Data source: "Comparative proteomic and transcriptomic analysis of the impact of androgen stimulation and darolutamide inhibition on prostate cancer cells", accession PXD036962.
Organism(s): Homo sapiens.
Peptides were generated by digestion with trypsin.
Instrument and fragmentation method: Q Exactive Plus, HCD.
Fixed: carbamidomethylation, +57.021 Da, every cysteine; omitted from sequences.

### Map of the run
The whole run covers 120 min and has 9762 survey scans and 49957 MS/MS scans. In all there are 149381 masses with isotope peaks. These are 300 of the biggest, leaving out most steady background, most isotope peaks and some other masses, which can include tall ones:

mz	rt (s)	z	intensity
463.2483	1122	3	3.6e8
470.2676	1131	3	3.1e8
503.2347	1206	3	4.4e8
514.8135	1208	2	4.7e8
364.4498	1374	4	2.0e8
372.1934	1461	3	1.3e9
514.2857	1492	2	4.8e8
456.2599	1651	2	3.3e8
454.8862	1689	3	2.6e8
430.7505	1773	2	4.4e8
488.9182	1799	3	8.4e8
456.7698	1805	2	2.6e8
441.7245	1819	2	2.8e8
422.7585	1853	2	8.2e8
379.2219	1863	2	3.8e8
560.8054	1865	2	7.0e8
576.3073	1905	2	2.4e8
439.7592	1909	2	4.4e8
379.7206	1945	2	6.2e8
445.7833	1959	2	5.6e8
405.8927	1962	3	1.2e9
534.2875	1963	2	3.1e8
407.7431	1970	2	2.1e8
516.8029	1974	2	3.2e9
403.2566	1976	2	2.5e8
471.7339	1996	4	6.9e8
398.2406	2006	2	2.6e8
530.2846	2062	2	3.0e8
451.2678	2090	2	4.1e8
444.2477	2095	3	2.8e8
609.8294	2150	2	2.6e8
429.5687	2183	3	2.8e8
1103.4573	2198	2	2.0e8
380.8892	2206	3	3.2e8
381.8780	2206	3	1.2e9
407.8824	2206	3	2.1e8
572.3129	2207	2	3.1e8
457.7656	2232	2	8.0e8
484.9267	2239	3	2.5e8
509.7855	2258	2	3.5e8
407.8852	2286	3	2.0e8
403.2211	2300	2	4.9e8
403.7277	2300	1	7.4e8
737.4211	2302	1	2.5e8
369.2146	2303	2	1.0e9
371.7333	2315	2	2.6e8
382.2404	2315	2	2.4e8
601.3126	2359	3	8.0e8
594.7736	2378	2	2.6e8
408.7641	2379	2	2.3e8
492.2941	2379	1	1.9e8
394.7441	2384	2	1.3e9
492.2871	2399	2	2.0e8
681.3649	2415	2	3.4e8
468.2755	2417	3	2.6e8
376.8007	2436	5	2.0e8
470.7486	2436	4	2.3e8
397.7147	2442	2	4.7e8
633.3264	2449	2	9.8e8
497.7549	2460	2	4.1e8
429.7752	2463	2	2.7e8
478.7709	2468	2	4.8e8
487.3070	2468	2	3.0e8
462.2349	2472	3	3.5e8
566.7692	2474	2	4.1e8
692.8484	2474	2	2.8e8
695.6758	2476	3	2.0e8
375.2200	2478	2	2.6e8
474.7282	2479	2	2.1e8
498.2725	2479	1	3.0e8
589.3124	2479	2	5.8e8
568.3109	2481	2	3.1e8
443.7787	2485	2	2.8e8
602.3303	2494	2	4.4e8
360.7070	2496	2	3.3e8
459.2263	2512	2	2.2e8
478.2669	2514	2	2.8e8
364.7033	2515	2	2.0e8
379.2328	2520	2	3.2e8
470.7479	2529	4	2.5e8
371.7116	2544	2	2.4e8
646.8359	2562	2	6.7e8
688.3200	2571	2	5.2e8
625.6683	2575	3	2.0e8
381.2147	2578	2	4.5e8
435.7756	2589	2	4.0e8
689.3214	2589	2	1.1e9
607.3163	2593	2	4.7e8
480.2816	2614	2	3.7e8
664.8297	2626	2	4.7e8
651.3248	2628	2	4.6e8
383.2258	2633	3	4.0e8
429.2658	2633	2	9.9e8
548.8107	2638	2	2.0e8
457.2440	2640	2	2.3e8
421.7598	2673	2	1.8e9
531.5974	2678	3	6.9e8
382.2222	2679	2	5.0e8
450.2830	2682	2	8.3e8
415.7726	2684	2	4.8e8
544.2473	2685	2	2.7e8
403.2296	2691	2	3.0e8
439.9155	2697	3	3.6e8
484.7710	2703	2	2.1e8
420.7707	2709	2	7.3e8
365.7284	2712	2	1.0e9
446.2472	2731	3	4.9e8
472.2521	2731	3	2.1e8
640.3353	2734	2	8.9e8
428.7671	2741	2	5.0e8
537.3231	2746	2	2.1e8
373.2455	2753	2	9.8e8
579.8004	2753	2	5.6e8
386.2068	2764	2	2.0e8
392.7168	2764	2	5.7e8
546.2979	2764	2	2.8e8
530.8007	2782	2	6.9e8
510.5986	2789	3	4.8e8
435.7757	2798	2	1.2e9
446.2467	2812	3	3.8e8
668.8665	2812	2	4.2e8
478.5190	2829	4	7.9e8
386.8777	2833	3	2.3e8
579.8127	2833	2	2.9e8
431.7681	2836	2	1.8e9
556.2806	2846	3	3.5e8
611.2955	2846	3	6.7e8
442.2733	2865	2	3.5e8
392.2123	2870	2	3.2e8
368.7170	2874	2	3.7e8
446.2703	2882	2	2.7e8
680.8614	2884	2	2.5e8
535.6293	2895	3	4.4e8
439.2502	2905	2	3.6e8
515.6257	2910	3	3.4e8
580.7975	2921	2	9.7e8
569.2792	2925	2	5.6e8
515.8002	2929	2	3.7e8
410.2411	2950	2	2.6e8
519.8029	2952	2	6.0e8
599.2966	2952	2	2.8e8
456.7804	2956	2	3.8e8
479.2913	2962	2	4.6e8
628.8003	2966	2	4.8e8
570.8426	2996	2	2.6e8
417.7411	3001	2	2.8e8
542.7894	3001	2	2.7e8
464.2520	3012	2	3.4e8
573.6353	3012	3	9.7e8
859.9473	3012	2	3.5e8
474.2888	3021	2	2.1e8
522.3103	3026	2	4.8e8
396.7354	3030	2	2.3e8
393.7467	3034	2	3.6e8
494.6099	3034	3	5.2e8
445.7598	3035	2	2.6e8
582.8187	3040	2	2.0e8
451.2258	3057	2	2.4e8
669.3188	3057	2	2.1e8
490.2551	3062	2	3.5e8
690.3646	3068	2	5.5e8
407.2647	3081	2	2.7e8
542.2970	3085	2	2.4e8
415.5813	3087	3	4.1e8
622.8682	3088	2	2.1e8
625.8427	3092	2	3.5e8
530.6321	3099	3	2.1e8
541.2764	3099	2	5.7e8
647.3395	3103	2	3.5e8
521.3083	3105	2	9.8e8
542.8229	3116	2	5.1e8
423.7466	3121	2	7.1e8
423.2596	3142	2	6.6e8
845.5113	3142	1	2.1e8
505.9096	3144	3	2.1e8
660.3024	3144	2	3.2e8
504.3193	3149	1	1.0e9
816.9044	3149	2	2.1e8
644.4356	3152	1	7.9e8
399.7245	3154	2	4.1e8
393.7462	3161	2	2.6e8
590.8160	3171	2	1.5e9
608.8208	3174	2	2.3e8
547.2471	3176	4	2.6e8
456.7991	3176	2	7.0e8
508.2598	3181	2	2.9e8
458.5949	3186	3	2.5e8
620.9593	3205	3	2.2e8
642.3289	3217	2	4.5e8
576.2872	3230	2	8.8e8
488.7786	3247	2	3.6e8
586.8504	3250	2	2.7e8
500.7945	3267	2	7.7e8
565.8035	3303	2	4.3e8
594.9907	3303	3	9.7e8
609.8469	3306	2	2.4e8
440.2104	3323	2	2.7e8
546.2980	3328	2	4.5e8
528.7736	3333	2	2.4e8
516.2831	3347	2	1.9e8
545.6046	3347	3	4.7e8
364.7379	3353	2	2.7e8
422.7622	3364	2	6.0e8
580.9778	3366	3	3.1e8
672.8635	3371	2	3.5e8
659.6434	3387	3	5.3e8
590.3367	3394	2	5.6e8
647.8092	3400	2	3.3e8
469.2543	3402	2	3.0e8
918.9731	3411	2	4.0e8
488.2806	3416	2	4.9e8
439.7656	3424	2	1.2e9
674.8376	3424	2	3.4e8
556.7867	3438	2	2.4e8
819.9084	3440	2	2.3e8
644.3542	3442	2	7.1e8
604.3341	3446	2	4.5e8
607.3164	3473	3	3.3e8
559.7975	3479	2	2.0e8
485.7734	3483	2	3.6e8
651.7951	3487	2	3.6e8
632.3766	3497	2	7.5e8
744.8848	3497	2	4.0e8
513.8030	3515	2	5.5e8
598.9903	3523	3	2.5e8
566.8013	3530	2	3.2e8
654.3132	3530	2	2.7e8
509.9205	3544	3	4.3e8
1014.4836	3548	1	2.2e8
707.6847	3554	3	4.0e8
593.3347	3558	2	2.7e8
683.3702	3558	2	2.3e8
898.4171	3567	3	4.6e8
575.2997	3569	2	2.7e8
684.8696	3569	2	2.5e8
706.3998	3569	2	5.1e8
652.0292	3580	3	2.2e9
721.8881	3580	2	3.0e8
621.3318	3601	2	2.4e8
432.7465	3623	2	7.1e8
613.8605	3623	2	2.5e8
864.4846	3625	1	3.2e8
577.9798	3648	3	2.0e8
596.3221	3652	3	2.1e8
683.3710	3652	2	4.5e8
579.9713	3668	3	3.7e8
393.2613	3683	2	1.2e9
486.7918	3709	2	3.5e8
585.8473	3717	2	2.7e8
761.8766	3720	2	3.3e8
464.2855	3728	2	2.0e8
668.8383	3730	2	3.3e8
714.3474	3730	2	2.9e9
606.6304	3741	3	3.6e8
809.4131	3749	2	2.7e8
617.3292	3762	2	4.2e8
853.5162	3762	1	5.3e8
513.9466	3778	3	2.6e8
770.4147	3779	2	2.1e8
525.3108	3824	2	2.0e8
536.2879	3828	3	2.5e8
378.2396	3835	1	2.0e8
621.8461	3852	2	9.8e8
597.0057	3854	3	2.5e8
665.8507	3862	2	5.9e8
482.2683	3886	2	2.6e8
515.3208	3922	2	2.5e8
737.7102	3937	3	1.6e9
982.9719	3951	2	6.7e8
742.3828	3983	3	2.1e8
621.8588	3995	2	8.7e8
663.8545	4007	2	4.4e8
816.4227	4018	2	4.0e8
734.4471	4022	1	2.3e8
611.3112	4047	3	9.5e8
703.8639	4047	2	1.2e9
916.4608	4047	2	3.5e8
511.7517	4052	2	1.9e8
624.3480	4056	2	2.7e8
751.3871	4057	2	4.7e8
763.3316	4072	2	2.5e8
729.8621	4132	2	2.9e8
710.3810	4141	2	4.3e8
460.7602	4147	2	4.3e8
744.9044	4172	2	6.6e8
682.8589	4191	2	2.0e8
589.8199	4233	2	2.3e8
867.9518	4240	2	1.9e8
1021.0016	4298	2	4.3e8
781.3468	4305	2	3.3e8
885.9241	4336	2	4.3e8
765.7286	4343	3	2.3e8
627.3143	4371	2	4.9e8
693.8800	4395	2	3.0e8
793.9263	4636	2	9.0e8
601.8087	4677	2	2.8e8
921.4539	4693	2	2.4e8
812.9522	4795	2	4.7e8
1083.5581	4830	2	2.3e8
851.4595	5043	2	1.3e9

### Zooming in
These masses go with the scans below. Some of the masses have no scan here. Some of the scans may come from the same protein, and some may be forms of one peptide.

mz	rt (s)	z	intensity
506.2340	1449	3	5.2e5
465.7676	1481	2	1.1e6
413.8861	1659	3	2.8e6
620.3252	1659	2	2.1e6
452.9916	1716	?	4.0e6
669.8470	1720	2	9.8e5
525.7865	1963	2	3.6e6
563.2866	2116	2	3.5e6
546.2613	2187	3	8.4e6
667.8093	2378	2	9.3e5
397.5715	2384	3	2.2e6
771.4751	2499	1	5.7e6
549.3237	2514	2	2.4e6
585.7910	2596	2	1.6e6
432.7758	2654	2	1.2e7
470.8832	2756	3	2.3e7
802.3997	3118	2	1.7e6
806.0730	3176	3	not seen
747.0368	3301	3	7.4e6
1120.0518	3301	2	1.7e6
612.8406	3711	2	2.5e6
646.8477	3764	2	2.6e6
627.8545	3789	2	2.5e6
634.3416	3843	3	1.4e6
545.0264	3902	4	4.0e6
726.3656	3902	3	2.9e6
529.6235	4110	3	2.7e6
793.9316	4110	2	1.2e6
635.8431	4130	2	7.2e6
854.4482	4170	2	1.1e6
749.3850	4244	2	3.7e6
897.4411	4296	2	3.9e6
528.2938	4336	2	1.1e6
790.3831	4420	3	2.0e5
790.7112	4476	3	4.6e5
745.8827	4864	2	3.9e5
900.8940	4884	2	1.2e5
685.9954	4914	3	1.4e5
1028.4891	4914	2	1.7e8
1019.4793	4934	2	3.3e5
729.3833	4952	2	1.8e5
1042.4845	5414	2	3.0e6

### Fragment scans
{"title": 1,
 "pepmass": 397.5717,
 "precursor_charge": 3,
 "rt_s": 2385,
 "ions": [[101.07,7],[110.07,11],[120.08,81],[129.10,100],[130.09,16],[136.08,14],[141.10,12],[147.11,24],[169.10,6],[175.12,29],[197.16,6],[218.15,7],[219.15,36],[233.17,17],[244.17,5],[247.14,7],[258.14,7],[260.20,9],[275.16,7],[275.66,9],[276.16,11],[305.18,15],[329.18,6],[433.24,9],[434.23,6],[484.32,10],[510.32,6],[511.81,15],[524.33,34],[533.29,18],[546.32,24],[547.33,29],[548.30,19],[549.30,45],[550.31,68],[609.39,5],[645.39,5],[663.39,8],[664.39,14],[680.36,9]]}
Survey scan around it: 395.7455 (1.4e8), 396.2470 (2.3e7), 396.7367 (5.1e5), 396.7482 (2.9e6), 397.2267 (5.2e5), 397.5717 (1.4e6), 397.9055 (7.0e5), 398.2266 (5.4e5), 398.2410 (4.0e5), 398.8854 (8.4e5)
Ranked matches: no peptide assigned

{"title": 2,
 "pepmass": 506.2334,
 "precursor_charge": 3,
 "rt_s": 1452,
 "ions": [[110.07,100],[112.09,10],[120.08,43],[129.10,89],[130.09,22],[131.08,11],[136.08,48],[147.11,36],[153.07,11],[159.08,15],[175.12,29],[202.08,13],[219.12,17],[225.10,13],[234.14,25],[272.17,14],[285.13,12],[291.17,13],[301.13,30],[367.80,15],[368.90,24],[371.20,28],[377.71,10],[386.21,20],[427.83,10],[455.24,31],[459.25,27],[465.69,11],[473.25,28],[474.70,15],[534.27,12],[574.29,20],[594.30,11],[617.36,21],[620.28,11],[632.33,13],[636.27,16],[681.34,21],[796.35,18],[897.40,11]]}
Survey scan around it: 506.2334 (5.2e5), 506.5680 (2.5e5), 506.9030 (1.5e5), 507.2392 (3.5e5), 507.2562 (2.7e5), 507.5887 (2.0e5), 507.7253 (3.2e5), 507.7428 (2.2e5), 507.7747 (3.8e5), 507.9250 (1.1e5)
Ranked matches:
* RQTSM[Oxidation]TDFYHSK | secure
Assigned peaks: 110.07: H immonium, 112.09: R-NH3 immonium, 120.08: F immonium, 129.10: y1-H2O, 130.09: y1-NH3, 136.08: Y immonium, 147.11: y1, 225.10: HS internal, 234.14: y2, 301.13: YH internal, 371.20: y3, 386.21: b3, 455.24: b4-H2O, 473.25: b4, 534.27: y4, 620.28: b5, 681.34: y5, 796.35: y6, 897.40: y7

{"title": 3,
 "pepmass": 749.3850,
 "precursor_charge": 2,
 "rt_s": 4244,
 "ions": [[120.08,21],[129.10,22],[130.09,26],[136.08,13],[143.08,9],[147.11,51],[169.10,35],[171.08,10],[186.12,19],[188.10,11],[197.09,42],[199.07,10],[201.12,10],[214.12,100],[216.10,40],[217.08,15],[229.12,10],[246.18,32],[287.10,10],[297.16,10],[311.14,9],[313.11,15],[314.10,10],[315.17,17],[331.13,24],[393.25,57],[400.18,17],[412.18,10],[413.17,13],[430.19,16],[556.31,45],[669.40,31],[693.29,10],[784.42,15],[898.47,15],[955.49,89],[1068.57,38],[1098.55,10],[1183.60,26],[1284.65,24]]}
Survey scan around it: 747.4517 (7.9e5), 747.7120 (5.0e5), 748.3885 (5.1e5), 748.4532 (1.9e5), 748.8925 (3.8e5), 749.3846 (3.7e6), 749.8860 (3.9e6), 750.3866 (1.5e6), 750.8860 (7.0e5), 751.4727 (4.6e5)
Ranked matches:
* VNTDLGNDLYFVK | secure
Assigned peaks: 120.08: F immonium, 129.10: y1-H2O, 130.09: y1-NH3, 136.08: Y immonium, 147.11: y1, 186.12: a2, 188.10: NT-CO internal, 197.09: b2-NH3, 199.07: TD-H2O internal, 201.12: DL-CO internal, 214.12: b2, 216.10: NT internal, 217.08: TD internal, 229.12: DL internal, 246.18: y2, 287.10: GND internal, 297.16: b3-H2O, 311.14: YF internal, 313.11: NTD-H2O internal, 315.17: b3, 331.13: NTD internal, 393.25: y3, 400.18: DLGN internal, 412.18: b4-H2O, 413.17: b4-NH3, 430.19: b4, 556.31: y4, 669.40: y5, 784.42: y6, 898.47: y7, 955.49: y8, 1068.57: y9, 1183.60: y10, 1284.65: y11

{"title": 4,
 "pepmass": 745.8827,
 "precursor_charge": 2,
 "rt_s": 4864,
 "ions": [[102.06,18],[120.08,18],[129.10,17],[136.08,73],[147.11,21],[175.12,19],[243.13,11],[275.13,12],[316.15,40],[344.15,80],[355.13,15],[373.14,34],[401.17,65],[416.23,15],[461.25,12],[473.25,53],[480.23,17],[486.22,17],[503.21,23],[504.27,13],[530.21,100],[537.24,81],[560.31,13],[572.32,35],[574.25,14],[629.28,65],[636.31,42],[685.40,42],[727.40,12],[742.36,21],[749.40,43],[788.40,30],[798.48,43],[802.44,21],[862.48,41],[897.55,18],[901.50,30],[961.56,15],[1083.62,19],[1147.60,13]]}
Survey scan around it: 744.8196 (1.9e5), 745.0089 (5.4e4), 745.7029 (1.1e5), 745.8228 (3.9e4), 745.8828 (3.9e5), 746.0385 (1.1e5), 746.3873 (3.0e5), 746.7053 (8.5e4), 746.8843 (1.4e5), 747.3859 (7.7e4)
Ranked matches:
* [Formyl]-SDIGEVILVGGM[Oxidation]TR | probable
Assigned peaks: 102.06: E immonium, 175.12: y1, 316.15: a3, 344.15: b3, 401.17: b4, 416.23: y4-CH4SO, 473.25: y5-CH4SO, 480.23: y4, 530.21: b5, 537.24: y5, 572.32: y6-CH4SO, 629.28: b6, 636.31: y6, 685.40: y7-CH4SO, 742.36: b7, 749.40: y7, 798.48: y8-CH4SO, 862.48: y8, 897.55: y9-CH4SO, 961.56: y9, 1083.62: y11-CH4SO

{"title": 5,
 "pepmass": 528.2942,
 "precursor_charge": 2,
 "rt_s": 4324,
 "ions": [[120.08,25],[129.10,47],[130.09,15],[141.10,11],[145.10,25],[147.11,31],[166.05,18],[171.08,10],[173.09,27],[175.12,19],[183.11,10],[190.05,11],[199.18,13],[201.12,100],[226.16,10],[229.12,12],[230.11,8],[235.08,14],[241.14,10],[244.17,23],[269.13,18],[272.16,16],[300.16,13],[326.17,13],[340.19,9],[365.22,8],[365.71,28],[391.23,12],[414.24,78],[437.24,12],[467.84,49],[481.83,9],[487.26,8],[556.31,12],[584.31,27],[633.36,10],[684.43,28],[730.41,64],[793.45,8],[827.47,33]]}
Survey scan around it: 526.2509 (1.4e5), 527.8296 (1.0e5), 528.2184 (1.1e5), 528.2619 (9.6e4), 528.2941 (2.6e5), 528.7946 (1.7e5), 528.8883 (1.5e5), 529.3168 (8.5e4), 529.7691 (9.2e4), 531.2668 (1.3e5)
Ranked matches:
* DIPPLEFPK | secure
Assigned peaks: 120.08: F immonium, 129.10: y1-H2O, 130.09: y1-NH3, 147.11: y1, 201.12: a2, 226.16: y2-H2O, 229.12: b2, 244.17: y2, 326.17: b3, 340.19: PLE internal, 365.71: y6++, 391.23: y3, 414.24: y7++, 437.24: PPLE internal, 487.26: PLEF internal, 584.31: PPLEF internal, 633.36: y5, 730.41: y6, 827.47: y7

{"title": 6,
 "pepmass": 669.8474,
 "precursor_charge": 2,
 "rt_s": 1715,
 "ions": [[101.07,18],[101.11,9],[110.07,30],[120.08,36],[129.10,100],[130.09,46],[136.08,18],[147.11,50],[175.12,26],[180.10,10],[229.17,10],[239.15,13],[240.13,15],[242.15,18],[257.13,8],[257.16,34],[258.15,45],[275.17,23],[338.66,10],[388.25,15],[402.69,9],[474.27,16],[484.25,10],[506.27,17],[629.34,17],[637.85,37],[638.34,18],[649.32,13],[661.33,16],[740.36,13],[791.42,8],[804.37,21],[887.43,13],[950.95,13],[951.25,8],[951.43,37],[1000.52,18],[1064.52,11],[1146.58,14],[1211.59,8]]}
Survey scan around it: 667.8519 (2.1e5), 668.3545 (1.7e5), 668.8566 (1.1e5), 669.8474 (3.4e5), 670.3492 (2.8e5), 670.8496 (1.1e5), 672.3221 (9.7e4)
Ranked matches:
* KGNTM[Oxidation]QQFLQK | secure
Assigned peaks: 101.07: Q immonium, 101.11: a1, 120.08: F immonium, 129.10: y1-H2O, 130.09: y1-NH3, 147.11: y1, 257.16: y2-H2O, 258.15: y2-NH3, 275.17: y2, 338.66: b6++, 388.25: y3, 402.69: b7++, 484.25: b5-CH4SO, 637.85: parent-CH4SO++, 661.33: parent-NH3++, 740.36: b7-CH4SO, 804.37: b7, 887.43: b8-CH4SO, 951.43: b8, 1000.52: b9-CH4SO, 1064.52: b9

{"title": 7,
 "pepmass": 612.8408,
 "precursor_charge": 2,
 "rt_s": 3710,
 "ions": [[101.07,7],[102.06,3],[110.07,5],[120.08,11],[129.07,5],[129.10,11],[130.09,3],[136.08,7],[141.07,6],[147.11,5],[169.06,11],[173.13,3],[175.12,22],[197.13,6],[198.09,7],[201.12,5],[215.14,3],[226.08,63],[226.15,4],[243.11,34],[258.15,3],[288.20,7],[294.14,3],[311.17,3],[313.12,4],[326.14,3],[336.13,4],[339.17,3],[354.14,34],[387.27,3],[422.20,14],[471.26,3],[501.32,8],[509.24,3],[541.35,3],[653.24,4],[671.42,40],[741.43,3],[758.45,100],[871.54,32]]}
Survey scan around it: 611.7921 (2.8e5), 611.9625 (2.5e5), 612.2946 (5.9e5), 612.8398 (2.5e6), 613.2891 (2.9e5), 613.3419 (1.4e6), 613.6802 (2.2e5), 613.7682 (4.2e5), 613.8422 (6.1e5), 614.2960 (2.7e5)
Ranked matches:
* D[Dehydrated]AGQISGLNVLR | probable
Assigned peaks: 101.07: Q immonium, 129.07: AG internal, 141.07: a2, 169.06: b2, 173.13: IS-CO internal, 175.12: y1, 198.09: a3, 201.12: IS internal, 226.08: b3, 258.15: ISG internal, 288.20: y2, 336.13: b4-H2O, 354.14: b4, 387.27: y3, 501.32: y4, 671.42: y6, 741.43: y7-NH3, 758.45: y7, 871.54: y8

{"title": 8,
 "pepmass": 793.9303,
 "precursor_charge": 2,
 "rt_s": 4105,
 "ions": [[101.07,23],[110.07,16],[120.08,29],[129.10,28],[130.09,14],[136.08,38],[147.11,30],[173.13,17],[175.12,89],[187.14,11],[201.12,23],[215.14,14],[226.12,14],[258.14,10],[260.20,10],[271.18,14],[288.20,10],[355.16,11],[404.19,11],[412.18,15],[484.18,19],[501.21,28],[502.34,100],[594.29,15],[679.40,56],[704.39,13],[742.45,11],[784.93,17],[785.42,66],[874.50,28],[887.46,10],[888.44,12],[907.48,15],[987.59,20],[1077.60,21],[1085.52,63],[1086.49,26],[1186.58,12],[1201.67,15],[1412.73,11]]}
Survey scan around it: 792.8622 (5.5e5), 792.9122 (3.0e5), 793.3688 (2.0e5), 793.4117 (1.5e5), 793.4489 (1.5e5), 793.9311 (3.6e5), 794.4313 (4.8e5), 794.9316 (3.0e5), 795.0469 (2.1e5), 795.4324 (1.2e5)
Ranked matches:
* NDRDVLGISDTLIR | secure
Assigned peaks: 173.13: IS-CO internal, 175.12: y1, 187.14: TL-CO internal, 201.12: IS internal, 215.14: TL internal, 258.14: GIS internal, 271.18: y2-NH3, 288.20: y2, 484.18: b4-NH3, 501.21: b4, 502.34: y4, 679.40: y12++, 704.39: y6, 784.93: parent-H2O++, 785.42: parent-NH3++, 874.50: y8, 987.59: y9, 1085.52: b10, 1186.58: b11, 1201.67: y11, 1412.73: b13

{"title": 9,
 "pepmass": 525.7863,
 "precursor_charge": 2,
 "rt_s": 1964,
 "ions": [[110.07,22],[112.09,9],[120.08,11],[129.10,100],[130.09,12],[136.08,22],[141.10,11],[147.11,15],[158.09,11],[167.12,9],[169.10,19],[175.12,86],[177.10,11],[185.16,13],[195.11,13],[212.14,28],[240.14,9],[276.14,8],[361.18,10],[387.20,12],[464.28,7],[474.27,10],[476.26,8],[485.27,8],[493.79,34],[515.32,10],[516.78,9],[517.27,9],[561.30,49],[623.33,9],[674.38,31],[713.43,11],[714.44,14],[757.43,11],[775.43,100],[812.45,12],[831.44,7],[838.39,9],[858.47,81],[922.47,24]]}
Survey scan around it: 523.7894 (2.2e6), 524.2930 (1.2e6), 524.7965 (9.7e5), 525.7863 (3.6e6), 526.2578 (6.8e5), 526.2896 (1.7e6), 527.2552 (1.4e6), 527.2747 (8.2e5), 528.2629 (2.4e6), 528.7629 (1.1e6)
Ranked matches:
* KM[Oxidation]TLSLADR | secure
Assigned peaks: 112.09: R-NH3 immonium, 158.09: y1-NH3, 175.12: y1, 212.14: b2-CH4SO, 276.14: b2, 361.18: y3, 474.27: y4, 493.79: parent-CH4SO++, 516.78: parent-H2O++, 517.27: parent-NH3++, 561.30: y5, 674.38: y6, 757.43: y7-H2O, 775.43: y7, 812.45: b8-CH4SO, 858.47: y8-CH4SO, 922.47: y8

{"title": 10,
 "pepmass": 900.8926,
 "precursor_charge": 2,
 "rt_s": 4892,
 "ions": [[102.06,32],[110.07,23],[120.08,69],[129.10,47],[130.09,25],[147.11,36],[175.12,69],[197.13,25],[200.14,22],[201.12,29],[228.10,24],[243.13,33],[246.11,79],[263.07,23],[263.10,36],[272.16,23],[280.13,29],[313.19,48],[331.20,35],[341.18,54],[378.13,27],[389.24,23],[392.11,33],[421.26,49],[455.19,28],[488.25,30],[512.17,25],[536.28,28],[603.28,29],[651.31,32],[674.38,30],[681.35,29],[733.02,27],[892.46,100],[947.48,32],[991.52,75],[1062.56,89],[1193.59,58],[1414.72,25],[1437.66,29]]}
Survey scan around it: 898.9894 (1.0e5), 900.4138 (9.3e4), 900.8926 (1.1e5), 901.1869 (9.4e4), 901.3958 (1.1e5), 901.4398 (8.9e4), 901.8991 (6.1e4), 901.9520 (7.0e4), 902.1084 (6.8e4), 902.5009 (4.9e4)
Ranked matches:
* SEM[Oxidation]DEMAVQLDDVFR | secure
Assigned peaks: 102.06: E immonium, 120.08: F immonium, 175.12: y1, 392.11: EM[Oxidation]D internal, 421.26: y3, 536.28: y4, 651.31: y5, 892.46: y7, 991.52: y8, 1062.56: y9, 1193.59: y10, 1437.66: y12

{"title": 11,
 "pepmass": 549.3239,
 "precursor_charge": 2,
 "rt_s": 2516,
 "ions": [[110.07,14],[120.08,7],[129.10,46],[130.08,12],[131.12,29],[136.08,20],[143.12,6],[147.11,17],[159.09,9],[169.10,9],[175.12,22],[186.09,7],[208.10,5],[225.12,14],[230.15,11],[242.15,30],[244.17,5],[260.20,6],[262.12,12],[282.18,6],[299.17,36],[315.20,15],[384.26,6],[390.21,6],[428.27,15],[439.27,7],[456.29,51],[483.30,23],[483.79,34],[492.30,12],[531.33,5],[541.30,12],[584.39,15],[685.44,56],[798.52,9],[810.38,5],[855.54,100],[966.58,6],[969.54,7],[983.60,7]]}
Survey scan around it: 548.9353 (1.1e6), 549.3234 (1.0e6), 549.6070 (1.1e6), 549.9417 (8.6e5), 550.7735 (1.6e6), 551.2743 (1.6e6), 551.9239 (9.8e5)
Ranked matches:
* KPALFPEPAK | probable
Assigned peaks: 120.08: F immonium, 129.10: y1-H2O, 130.08: y1-NH3, 147.11: y1, 315.20: y3, 541.30: y5, 969.54: y9

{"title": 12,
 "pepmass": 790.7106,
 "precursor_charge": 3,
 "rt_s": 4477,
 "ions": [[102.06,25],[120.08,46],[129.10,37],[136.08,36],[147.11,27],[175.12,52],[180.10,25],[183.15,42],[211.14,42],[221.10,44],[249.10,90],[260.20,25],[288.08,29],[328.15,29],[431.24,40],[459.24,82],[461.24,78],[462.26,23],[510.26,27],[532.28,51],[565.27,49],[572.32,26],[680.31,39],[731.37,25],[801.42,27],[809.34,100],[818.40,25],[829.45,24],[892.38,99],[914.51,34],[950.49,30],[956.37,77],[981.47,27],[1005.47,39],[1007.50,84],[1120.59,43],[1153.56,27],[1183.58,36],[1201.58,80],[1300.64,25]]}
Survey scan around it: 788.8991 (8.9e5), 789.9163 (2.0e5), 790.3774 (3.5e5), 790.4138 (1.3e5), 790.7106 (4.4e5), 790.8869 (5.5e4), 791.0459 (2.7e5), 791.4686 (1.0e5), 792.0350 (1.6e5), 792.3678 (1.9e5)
Ranked matches:
* ESAIRPFIN[Deamidated]GDVIM[Oxidation]EDFNER selected as M+1 | probable
Assigned peaks: 102.06: a1, 120.08: F immonium, 175.12: y1, 288.08: N[Deamidated]GD internal, 565.27: y4, 680.31: y5, 801.42: b7, 809.34: y6, 892.38: y7-CH4SO, 914.51: b8, 956.37: y7, 1005.47: y8-CH4SO, 1183.58: b11-H2O, 1201.58: b11, 1300.64: b12

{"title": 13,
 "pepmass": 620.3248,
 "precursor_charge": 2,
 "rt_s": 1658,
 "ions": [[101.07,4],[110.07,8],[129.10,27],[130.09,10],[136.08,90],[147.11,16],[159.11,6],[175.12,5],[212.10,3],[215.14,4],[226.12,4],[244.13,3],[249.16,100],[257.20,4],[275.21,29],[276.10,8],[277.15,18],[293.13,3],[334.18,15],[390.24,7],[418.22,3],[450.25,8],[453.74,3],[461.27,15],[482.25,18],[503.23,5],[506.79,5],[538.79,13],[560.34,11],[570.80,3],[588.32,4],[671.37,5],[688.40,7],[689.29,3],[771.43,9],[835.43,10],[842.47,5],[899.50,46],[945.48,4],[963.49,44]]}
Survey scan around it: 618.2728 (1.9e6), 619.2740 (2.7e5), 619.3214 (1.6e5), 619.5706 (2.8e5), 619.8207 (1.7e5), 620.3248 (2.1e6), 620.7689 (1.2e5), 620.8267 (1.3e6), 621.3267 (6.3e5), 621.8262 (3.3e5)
Ranked matches:
* YLGAM[Oxidation]QVADKK | secure
Assigned peaks: 101.07: Q immonium, 129.10: y1-H2O, 130.09: y1-NH3, 136.08: Y immonium, 147.11: y1, 244.13: DK internal, 249.16: a2, 257.20: y2-H2O, 275.21: y2, 276.10: M[Oxidation]Q internal, 277.15: b2, 334.18: b3, 390.24: y3, 418.22: y7++, 450.25: y9-CH4SO++, 453.74: y8++, 461.27: y4, 482.25: y9++, 506.79: y10-CH4SO++, 538.79: y10++, 560.34: y5, 671.37: y6-NH3, 688.40: y6, 771.43: y7-CH4SO, 835.43: y7, 899.50: y9-CH4SO, 945.48: y9-H2O, 963.49: y9

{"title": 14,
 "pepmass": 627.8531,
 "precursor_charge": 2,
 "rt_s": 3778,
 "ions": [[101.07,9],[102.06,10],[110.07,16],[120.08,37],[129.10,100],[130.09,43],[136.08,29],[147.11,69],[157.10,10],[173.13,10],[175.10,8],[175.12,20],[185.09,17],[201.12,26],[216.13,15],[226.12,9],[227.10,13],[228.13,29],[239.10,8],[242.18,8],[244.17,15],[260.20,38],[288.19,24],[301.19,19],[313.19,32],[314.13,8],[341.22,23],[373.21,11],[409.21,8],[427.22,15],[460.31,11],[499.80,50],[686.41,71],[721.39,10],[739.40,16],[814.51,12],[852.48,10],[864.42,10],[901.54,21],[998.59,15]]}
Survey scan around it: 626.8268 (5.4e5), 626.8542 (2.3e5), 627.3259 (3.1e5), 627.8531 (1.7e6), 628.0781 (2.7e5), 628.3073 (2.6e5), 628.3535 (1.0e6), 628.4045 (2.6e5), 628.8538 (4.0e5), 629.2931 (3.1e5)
Ranked matches:
* [Formyl]-IDPSKPESILK | probable
Assigned peaks: 102.06: E immonium, 129.10: y1-H2O, 130.09: y1-NH3, 147.11: y1, 239.10: b2-H2O, 242.18: y2-H2O, 260.20: y2, 313.19: PSK internal, 314.13: PES internal, 427.22: PESI internal, 460.31: y4, 499.80: y9++, 686.41: y6, 814.51: y7, 864.42: b8-H2O, 901.54: y8, 998.59: y9

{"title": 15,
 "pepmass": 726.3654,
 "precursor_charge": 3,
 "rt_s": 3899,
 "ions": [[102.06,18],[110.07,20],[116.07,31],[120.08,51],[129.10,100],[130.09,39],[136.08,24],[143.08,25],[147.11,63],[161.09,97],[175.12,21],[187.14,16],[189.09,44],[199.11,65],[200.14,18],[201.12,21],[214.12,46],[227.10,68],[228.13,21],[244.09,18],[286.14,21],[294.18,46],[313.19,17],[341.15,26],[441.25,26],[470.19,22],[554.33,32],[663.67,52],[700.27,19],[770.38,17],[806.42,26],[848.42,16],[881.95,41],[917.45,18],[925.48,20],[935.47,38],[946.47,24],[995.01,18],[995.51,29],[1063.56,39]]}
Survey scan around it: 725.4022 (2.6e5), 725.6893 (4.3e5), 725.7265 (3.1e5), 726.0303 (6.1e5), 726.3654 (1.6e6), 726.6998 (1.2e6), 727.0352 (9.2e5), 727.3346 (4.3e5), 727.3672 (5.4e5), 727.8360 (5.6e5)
Ranked matches:
* TSPENETELIKEHDLFFK | secure
Assigned peaks: 102.06: E immonium, 110.07: H immonium, 120.08: F immonium, 129.10: y1-H2O, 130.09: y1-NH3, 147.11: y1, 161.09: a2, 189.09: b2, 199.11: PE-CO internal, 227.10: PE internal, 244.09: EN internal, 286.14: b3, 294.18: y2, 341.15: PEN internal, 441.25: y3, 470.19: PENE internal, 554.33: y4, 663.67: y16+++, 806.42: y6, 881.95: y14++, 917.45: y7-H2O, 935.47: y7, 946.47: y15++, 995.01: y16++, 995.51: y16++ iso1, 1063.56: y8

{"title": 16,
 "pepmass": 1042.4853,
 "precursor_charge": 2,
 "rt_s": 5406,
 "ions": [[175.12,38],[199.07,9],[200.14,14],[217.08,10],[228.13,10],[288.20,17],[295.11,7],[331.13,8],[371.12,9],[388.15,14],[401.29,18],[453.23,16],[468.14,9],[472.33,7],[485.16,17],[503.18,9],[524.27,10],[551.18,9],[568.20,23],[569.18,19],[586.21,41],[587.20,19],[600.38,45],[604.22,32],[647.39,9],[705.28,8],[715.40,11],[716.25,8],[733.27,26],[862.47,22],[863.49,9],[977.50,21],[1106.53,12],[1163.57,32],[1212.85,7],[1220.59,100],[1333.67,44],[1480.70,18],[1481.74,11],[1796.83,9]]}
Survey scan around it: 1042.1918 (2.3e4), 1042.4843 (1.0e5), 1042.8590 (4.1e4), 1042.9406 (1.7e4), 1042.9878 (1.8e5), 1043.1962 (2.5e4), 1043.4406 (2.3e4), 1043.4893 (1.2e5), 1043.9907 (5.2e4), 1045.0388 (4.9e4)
Ranked matches:
* [Formyl]-STNGDTFLGGEDFDQALLR | favoured
* S[Formyl]TNGDTFLGGEDFDQALLR | outside chance
Positional isomers that this scan does not fully resolve.
Assigned peaks (best match): 175.12: y1, 199.07: b2-H2O, 217.08: b2, 228.13: LGG internal, 288.20: y2, 331.13: b3, 371.12: b4-NH3, 388.15: b4, 401.29: y3, 472.33: y4, 485.16: b5-H2O, 503.18: b5, 586.21: b6-H2O, 587.20: b6-NH3, 600.38: y5, 604.22: b6, 715.40: y6, 733.27: b7-H2O, 862.47: y7, 977.50: y8, 1106.53: y9, 1163.57: y10, 1220.59: y11, 1333.67: y12

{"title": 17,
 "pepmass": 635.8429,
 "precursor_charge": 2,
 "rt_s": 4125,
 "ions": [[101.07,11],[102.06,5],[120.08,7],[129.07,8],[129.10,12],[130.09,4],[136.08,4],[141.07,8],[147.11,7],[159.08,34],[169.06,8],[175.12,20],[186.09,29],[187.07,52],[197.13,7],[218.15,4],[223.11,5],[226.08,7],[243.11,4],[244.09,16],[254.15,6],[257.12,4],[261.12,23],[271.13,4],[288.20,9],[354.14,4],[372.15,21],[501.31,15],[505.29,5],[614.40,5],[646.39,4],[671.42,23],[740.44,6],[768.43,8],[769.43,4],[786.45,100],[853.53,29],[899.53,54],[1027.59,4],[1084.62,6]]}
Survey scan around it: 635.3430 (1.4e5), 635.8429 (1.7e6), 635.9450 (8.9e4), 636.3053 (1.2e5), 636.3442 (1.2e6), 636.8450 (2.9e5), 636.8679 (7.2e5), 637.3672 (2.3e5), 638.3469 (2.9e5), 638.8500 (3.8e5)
Against scan 7, the neutral mass is about 46.00 Da heavier. The peaks in common include scan 7's y1, y2, y4 and y6.
Ranked matches:
* DAGQIS[Formyl]GLNVLR | probable
Assigned peaks: 101.07: Q immonium, 129.07: AG internal, 159.08: a2, 169.06: b2-H2O, 175.12: y1, 186.09: GQ internal, 187.07: b2, 226.08: b3-H2O, 244.09: b3, 257.12: AGQ internal, 288.20: y2, 354.14: b4-H2O, 372.15: b4, 501.31: y4, 505.29: y9-H2O++, 614.40: y5, 671.42: y6, 768.43: y7-H2O, 769.43: y7-NH3, 786.45: y7, 899.53: y8, 1027.59: y9, 1084.62: y10

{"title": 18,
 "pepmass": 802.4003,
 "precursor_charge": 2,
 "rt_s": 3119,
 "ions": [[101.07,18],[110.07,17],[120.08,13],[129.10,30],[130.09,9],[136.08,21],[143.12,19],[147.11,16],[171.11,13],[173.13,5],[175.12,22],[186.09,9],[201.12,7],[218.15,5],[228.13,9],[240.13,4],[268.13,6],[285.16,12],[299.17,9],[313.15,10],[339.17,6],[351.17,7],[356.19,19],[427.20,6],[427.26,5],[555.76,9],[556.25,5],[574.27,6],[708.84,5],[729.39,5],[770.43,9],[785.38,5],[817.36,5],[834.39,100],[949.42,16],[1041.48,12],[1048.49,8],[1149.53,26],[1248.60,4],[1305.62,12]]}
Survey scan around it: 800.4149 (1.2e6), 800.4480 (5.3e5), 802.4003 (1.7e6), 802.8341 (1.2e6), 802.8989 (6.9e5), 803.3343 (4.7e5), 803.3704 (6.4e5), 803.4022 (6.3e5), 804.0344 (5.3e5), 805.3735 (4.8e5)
Ranked matches:
* AVQGVTVDPYFHDR | secure
Assigned peaks: 101.07: Q immonium, 110.07: H immonium, 120.08: F immonium, 136.08: Y immonium, 143.12: a2, 171.11: b2, 173.13: VT-CO internal, 175.12: y1, 186.09: QG internal, 201.12: VT internal, 228.13: VQ internal, 285.16: VQG internal, 299.17: b3, 339.17: b4-NH3, 356.19: b4, 427.20: y3, 574.27: y4, 708.84: y12-NH3++, 817.36: y6-NH3, 834.39: y6, 949.42: y7, 1048.49: y8, 1149.53: y9, 1248.60: y10, 1305.62: y11

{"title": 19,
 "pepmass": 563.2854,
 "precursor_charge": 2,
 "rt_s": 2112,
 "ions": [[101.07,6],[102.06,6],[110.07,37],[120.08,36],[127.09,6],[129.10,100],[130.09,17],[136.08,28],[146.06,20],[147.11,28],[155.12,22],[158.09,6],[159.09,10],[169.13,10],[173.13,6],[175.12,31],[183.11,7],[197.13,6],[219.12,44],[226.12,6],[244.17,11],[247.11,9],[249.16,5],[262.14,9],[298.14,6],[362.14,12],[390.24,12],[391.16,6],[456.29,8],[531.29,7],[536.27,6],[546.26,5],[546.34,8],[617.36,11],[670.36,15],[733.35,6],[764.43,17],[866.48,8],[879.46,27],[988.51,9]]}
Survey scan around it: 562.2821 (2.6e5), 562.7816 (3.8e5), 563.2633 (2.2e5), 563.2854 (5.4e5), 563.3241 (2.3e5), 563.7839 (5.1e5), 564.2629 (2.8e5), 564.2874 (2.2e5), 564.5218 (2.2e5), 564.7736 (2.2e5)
Ranked matches:
* M[Oxidation]VDFAGVKDK | secure
Assigned peaks: 120.08: F immonium, 129.10: y1-H2O, 130.09: y1-NH3, 147.11: y1, 183.11: b2-CH4SO, 219.12: a2, 247.11: b2, 262.14: y2, 298.14: b3-CH4SO, 362.14: b3, 390.24: y3, 391.16: DFAG internal, 617.36: y6, 764.43: y7, 879.46: y8

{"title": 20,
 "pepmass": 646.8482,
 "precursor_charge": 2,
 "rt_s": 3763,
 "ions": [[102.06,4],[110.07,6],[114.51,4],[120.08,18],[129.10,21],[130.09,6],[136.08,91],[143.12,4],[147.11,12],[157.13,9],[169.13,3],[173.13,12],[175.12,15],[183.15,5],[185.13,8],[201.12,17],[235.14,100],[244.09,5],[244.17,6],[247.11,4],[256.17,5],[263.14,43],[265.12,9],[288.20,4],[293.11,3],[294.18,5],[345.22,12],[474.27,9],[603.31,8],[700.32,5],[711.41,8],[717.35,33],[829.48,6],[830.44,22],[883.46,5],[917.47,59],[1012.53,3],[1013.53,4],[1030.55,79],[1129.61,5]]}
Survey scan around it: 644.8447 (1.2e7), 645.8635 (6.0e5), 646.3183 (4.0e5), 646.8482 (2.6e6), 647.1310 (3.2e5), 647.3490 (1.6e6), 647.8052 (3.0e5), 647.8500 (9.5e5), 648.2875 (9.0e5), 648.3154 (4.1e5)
Ranked matches:
* YVLSINEEGLR | secure
Assigned peaks: 102.06: E immonium, 136.08: Y immonium, 173.13: LS-CO internal, 175.12: y1, 201.12: LS internal, 235.14: a2, 244.09: NE internal, 263.14: b2, 288.20: y2, 345.22: y3, 474.27: y4, 603.31: y5, 700.32: y6-NH3, 717.35: y6, 830.44: y7, 917.47: y8, 1013.53: y9-NH3, 1030.55: y9

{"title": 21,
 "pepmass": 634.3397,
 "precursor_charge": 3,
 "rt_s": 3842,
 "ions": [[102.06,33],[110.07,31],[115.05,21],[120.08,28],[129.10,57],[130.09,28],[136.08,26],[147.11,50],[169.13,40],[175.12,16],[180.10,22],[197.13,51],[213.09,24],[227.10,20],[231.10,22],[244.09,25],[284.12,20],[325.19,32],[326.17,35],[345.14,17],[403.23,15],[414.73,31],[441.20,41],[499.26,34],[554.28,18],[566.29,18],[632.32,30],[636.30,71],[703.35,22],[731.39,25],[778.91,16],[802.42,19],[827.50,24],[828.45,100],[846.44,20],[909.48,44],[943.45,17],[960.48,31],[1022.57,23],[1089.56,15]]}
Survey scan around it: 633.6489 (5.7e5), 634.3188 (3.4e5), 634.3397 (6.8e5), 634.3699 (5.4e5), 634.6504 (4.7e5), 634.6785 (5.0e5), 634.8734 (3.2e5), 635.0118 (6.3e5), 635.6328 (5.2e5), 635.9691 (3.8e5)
Ranked matches:
* KNTEYPLNLPVEDIQK | probable
Assigned peaks: 102.06: E immonium, 129.10: y1-H2O, 130.09: y1-NH3, 136.08: Y immonium, 147.11: y1, 325.19: PLN internal, 326.17: PVE internal, 345.14: NTE internal, 414.73: y7++, 441.20: PVED internal, 554.28: PVEDI internal, 632.32: y5, 636.30: b5, 731.39: y6, 828.45: y7, 846.44: b7, 943.45: b8-NH3, 960.48: b8

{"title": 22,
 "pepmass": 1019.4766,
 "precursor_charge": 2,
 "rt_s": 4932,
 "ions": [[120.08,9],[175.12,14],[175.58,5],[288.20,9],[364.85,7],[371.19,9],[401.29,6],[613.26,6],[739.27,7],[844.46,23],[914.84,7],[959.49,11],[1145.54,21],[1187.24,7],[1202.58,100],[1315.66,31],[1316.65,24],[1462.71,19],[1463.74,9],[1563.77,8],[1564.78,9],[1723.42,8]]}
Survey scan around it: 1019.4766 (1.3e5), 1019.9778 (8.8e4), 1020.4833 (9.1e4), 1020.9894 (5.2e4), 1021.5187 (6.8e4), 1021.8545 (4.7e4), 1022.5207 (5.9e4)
Ranked matches:
* STNGDTFLGGEDFD[Dehydrated]QALLR | probable
Assigned peaks: 120.08: F immonium, 175.12: y1, 288.20: y2, 401.29: y3, 844.46: y7, 959.49: y8, 1145.54: y10, 1202.58: y11, 1315.66: y12, 1462.71: y13, 1563.77: y14, 1564.78: y14 iso1

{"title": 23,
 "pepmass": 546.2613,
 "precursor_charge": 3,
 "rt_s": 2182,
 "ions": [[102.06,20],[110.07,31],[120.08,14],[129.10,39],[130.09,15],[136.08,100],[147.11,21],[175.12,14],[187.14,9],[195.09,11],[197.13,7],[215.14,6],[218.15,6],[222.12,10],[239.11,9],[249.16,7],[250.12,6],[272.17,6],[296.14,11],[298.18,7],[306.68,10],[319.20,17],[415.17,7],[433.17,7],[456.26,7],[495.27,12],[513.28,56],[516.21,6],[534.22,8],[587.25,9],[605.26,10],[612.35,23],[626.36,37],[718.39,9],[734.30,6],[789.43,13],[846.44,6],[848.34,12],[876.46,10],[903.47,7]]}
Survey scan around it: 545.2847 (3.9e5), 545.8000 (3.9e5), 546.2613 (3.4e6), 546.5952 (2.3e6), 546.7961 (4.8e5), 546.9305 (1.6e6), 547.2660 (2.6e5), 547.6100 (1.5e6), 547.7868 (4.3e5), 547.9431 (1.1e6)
Ranked matches:
* [Formyl]-M[Oxidation]KETAENYLGHTAK | probable
Assigned peaks: 102.06: E immonium, 110.07: H immonium, 129.10: y1-H2O, 130.09: y1-NH3, 136.08: Y immonium, 147.11: y1, 195.09: GH internal, 218.15: y2, 239.11: HT internal, 296.14: GHT internal, 319.20: y3, 415.17: b3-H2O, 433.17: b3, 456.26: y4, 495.27: y5-H2O, 513.28: y5, 516.21: b4-H2O, 534.22: b4, 587.25: b5-H2O, 605.26: b5, 626.36: y6, 734.30: b6, 789.43: y7, 848.34: b7, 903.47: y8

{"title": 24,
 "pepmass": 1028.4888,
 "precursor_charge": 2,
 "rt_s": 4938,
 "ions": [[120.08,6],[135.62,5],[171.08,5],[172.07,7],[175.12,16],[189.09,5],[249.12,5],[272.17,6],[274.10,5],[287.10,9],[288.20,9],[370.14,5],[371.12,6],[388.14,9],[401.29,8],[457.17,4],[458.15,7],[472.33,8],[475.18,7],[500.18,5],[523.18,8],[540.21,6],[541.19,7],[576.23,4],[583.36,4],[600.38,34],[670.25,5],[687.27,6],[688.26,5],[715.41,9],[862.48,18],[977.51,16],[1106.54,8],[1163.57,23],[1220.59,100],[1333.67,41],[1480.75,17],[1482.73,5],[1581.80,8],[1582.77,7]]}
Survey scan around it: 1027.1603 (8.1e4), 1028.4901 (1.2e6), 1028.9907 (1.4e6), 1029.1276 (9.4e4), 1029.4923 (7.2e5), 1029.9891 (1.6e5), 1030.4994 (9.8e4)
Against scan 22, the neutral mass is about 18.02 Da heavier. The peaks in common include that scan's y1, y2 and y3. Moved by the same mass: scan 22's y7 to 862.48, y8 to 977.51, y10 to 1163.57, y11 to 1220.59, y12 to 1333.67.
Ranked matches:
* STNGDTFLGGEDFDQALLR | secure
Assigned peaks: 120.08: F immonium, 171.08: b2-H2O, 172.07: NG internal, 175.12: y1, 189.09: b2, 249.12: TF internal, 274.10: GDT internal, 287.10: NGD internal, 288.20: y2, 388.14: TNGD internal, 401.29: y3, 457.17: b5-H2O, 458.15: b5-NH3, 472.33: y4, 475.18: b5, 576.23: b6, 583.36: y5-NH3, 600.38: y5, 715.41: y6, 862.48: y7, 977.51: y8, 1106.54: y9, 1163.57: y10, 1220.59: y11, 1333.67: y12, 1480.75: y13, 1581.80: y14

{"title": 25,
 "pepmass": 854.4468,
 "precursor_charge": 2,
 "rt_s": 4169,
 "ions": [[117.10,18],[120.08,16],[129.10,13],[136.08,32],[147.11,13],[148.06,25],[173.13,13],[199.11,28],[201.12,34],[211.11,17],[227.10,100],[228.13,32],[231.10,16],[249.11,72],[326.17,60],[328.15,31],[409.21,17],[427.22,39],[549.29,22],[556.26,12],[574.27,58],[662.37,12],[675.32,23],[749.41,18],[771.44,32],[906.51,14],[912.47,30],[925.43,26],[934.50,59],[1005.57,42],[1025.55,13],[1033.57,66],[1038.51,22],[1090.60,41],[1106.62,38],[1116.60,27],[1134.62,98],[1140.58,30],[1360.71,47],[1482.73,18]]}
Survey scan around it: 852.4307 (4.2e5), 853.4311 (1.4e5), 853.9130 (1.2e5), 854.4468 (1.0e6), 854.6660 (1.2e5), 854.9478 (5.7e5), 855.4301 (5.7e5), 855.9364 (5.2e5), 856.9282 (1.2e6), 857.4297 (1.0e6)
Ranked matches:
* GRETLTLYVTPEVTE | secure
Assigned peaks: 136.08: Y immonium, 148.06: y1, 173.13: VT-CO internal, 199.11: TP internal, 201.12: VT internal, 227.10: PE internal, 231.10: y2-H2O, 249.11: y2, 326.17: PEV internal, 328.15: TPE internal, 427.22: VTPE internal, 556.26: y5-H2O, 574.27: y5, 675.32: y6, 771.44: b7, 906.51: a8, 934.50: b8, 1005.57: a9, 1033.57: b9, 1106.62: a10, 1116.60: b10-H2O, 1134.62: b10, 1360.71: b12

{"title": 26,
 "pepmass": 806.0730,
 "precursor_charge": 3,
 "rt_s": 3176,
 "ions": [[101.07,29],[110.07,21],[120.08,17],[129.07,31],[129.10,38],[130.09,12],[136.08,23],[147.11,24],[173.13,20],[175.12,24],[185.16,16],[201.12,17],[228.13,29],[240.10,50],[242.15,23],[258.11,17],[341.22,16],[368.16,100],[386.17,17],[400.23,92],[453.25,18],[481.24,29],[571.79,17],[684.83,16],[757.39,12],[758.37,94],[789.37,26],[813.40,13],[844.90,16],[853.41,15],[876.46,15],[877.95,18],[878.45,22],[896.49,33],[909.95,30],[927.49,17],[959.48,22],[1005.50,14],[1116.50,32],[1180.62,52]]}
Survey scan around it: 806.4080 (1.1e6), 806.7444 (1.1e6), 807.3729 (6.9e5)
Ranked matches:
* EQQIVIQSSGGLSKD[Dehydrated]DIENM[Oxidation]VK | outside chance
* EQQIVIQSSGGLSKDD[Dehydrated]IENM[Oxidation]VK | outside chance
Positional isomers that this scan does not fully resolve.
Assigned peaks (best match): 101.07: Q immonium, 129.10: y1-H2O, 130.09: y1-NH3, 147.11: y1, 228.13: GGL internal, 240.10: b2-H2O, 258.11: b2, 341.22: QIV internal, 368.16: b3-H2O, 386.17: b3, 481.24: b4-H2O, 789.37: y15++, 844.90: y16-NH3++, 853.41: y16++, 877.95: y17-CH4SO++, 878.45: y17-CH4SO++ iso1, 909.95: y17++, 927.49: y18-CH4SO++, 959.48: y18++

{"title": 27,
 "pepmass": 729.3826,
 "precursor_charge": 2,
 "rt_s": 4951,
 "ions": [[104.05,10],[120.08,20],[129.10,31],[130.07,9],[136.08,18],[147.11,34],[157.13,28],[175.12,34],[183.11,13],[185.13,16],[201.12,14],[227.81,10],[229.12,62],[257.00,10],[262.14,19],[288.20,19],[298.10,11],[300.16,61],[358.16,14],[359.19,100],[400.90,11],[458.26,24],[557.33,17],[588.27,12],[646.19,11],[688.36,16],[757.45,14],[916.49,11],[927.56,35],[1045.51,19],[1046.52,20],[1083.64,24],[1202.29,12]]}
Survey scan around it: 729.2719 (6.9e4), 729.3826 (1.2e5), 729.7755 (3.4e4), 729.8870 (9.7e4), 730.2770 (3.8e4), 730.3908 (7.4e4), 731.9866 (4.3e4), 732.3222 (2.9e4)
Ranked matches:
* LDAIEDLMVVPDK | secure
Assigned peaks: 104.05: M immonium, 129.10: y1-H2O, 147.11: y1, 157.13: AI-CO internal, 185.13: AI internal, 201.12: a2, 229.12: b2, 262.14: y2, 300.16: b3, 358.16: IED internal, 359.19: y3, 458.26: y4, 557.33: y5

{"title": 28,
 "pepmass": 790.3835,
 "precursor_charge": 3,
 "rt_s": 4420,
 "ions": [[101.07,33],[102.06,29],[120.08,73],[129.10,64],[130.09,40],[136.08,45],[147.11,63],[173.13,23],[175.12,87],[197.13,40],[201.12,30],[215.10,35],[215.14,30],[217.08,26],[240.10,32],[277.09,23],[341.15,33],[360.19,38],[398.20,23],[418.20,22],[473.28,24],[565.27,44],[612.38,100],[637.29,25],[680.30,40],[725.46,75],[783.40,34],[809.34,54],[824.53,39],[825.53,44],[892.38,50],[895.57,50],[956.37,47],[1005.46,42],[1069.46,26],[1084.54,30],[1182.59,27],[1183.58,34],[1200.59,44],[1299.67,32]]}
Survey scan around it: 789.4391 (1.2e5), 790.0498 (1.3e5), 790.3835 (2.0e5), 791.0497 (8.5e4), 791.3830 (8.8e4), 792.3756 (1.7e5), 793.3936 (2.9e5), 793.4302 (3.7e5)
Ranked matches:
* ESAIRPFINGDVIM[Oxidation]EDFNER selected as M+1 | probable
Assigned peaks: 102.06: a1, 120.08: F immonium, 175.12: y1, 217.08: b2, 360.19: VIM[Oxidation] internal, 418.20: y3, 565.27: y4, 680.30: y5, 783.40: b7-H2O, 809.34: y6, 892.38: y7-CH4SO, 956.37: y7, 1005.46: y8-CH4SO, 1069.46: y8, 1182.59: b11-H2O, 1183.58: b11-NH3, 1200.59: b11, 1299.67: b12

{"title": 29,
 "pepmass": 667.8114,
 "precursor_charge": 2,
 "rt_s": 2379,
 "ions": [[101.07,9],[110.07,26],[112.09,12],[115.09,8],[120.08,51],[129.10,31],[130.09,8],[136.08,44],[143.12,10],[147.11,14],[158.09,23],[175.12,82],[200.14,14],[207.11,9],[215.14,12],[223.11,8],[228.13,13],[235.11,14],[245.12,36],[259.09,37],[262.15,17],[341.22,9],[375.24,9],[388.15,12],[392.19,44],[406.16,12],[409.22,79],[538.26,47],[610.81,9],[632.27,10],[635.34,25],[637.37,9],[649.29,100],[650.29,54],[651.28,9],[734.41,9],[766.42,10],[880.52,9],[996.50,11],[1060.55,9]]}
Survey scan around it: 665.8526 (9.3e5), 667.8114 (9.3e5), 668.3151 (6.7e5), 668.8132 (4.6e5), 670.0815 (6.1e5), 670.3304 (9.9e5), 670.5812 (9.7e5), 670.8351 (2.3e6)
Ranked matches:
* YSGNM[Oxidation]EYVISR | probable
Assigned peaks: 112.09: R-NH3 immonium, 136.08: Y immonium, 158.09: y1-NH3, 175.12: y1, 223.11: a2, 245.12: y2-NH3, 262.15: y2, 375.24: y3, 637.37: y5, 766.42: y6

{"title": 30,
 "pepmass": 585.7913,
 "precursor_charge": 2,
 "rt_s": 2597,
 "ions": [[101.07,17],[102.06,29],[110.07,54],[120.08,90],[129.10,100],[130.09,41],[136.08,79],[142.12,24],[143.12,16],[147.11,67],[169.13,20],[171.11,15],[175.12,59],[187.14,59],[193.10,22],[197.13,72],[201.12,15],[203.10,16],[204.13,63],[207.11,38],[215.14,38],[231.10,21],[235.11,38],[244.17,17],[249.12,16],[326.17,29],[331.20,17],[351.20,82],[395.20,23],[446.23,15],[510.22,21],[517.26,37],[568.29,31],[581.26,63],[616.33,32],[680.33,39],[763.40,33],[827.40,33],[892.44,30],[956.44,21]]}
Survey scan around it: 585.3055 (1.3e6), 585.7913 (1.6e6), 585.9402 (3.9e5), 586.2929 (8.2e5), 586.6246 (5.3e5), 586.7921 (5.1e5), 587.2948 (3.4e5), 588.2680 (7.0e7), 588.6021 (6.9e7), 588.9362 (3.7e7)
Ranked matches:
* LTEFVADM[Oxidation]TK | secure
Assigned peaks: 102.06: E immonium, 120.08: F immonium, 129.10: y1-H2O, 130.09: y1-NH3, 147.11: y1, 187.14: a2, 197.13: b2-H2O, 215.14: b2, 326.17: b3-H2O, 331.20: y3-CH4SO, 395.20: y3, 446.23: y4-CH4SO, 510.22: y4, 517.26: y5-CH4SO, 581.26: y5, 616.33: y6-CH4SO, 680.33: y6, 763.40: y7-CH4SO, 827.40: y7, 892.44: y8-CH4SO, 956.44: y8

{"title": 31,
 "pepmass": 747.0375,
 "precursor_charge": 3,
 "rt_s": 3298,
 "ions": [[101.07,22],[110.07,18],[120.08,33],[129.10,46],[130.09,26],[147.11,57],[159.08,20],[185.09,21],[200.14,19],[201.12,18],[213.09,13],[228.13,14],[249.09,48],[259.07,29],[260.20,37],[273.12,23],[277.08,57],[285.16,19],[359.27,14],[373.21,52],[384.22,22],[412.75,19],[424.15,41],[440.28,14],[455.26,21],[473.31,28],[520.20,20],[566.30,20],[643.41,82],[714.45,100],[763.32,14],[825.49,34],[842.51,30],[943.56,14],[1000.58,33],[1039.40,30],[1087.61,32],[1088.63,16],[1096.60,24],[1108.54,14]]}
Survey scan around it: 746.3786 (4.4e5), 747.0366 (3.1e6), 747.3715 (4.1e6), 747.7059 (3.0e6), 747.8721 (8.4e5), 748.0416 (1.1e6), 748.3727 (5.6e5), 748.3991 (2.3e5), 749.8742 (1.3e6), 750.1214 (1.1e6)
Ranked matches:
* M[Oxidation]EFENKEDLSGTQAGLNVIK | secure
Assigned peaks: 101.07: Q immonium, 120.08: F immonium, 129.10: y1-H2O, 130.09: y1-NH3, 147.11: y1, 159.08: GT internal, 200.14: LN-CO internal, 201.12: LS internal, 213.09: b2-CH4SO, 228.13: LN internal, 249.09: a2, 259.07: b2-H2O, 260.20: y2, 277.08: b2, 285.16: GLN internal, 359.27: y3, 384.22: GLNV internal, 424.15: b3, 473.31: y4, 520.20: b8++, 643.41: y6, 714.45: y7, 763.32: b13++, 825.49: y8-NH3, 842.51: y8, 943.56: y9, 1000.58: y10, 1039.40: b8, 1087.61: y11

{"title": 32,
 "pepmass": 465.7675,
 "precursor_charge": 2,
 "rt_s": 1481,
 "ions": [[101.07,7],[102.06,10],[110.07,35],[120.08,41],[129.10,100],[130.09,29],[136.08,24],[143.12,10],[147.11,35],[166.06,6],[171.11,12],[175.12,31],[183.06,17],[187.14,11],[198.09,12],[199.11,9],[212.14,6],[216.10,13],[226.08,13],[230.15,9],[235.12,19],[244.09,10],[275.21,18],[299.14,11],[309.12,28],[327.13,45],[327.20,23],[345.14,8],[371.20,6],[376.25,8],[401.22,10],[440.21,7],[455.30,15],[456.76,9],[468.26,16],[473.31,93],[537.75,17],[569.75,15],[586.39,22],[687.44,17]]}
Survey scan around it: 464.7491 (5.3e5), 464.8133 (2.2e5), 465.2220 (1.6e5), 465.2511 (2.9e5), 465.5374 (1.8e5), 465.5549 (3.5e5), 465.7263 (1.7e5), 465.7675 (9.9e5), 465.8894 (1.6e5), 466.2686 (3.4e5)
Ranked matches: no peptide assigned

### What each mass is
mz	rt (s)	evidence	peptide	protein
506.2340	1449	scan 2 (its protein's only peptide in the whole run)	RQTSM[Oxidation]TDFYHSK	CDKN1A (rests on one peptide)
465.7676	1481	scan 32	unknown	-
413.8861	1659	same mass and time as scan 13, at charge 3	YLGAM[Oxidation]QVADKK	CTNNBL1
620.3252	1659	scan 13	YLGAM[Oxidation]QVADKK	CTNNBL1
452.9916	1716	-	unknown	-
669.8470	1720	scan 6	KGNTM[Oxidation]QQFLQK	FAM50A
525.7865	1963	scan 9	KM[Oxidation]TLSLADR	LEO1
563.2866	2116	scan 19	M[Oxidation]VDFAGVKDK	COMT
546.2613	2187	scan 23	[Formyl]-M[Oxidation]KETAENYLGHTAK	HSPA9
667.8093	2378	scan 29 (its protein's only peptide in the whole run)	YSGNM[Oxidation]EYVISR	LATS1 (rests on one peptide)
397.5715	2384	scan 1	unknown	-
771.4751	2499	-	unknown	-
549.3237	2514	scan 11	KPALFPEPAK	CHAMP1
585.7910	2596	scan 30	LTEFVADM[Oxidation]TK	BPTF
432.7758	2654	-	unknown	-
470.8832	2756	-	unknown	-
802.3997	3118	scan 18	AVQGVTVDPYFHDR	MIOS
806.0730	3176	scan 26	EQQIVIQSSGGLSKD[Dehydrated]DIENM[Oxidation]VK (only a guess)	HSPA9, if the peptide is right
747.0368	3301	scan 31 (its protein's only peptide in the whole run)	M[Oxidation]EFENKEDLSGTQAGLNVIK	CFAP298 (rests on one peptide)
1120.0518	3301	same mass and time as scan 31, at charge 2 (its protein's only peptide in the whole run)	M[Oxidation]EFENKEDLSGTQAGLNVIK	CFAP298 (rests on one peptide)
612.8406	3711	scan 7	D[Dehydrated]AGQISGLNVLR	HSPA9
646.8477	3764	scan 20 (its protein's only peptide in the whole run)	YVLSINEEGLR	SEC14L1 (rests on one peptide)
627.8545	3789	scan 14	[Formyl]-IDPSKPESILK	MESD
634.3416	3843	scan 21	KNTEYPLNLPVEDIQK	MORC3
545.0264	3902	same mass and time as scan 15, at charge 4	TSPENETELIKEHDLFFK	ATP11B
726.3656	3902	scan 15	TSPENETELIKEHDLFFK	ATP11B
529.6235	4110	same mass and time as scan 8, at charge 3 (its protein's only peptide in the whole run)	NDRDVLGISDTLIR	CTH (rests on one peptide)
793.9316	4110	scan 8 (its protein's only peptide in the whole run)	NDRDVLGISDTLIR	CTH (rests on one peptide)
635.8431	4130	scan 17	DAGQIS[Formyl]GLNVLR	HSPA9
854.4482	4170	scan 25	GRETLTLYVTPEVTE	HTRA2
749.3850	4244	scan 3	VNTDLGNDLYFVK	LEO1
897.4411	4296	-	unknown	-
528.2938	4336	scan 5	DIPPLEFPK	BPTF
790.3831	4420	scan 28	ESAIRPFINGDVIM[Oxidation]EDFNER selected as M+1	BPTF
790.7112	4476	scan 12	ESAIRPFIN[Deamidated]GDVIM[Oxidation]EDFNER selected as M+1	BPTF
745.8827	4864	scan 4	[Formyl]-SDIGEVILVGGM[Oxidation]TR	HSPA9
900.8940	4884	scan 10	SEM[Oxidation]DEMAVQLDDVFR	MORC3
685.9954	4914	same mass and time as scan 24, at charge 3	STNGDTFLGGEDFDQALLR	HSPA9
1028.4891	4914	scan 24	STNGDTFLGGEDFDQALLR	HSPA9
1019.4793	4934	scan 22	STNGDTFLGGEDFD[Dehydrated]QALLR	HSPA9
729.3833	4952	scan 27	LDAIEDLMVVPDK	MSH6
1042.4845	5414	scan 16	[Formyl]-STNGDTFLGGEDFDQALLR (site uncertain)	HSPA9

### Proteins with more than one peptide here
- Scans 3 and 9: 2 peptides of RNA polymerase-associated protein LEO1 (LEO1, Q8WVC0). These scans cover residues 365-377 and 503-511 of its 666 residues.
- Scans 4, 7, 16, 17, 22, 23 and 24: 4 peptides of Stress-70 protein, mitochondrial (HSPA9, P38646). These scans cover residues 174-187, 207-218, 266-284 and 378-391 of its 679 residues. Scan 26 may belong here too.
- Scans 5, 12, 28 and 30: 3 peptides of Nucleosome-remodeling factor subunit BPTF (BPTF, Q12830). These scans cover residues 223-231, 1585-1604 and 2989-2998 of its 3046 residues.
- Scans 10 and 21: 2 peptides of MORC family CW-type zinc finger protein 3 (MORC3, Q14149). These scans cover residues 389-404 and 807-821 of its 939 residues.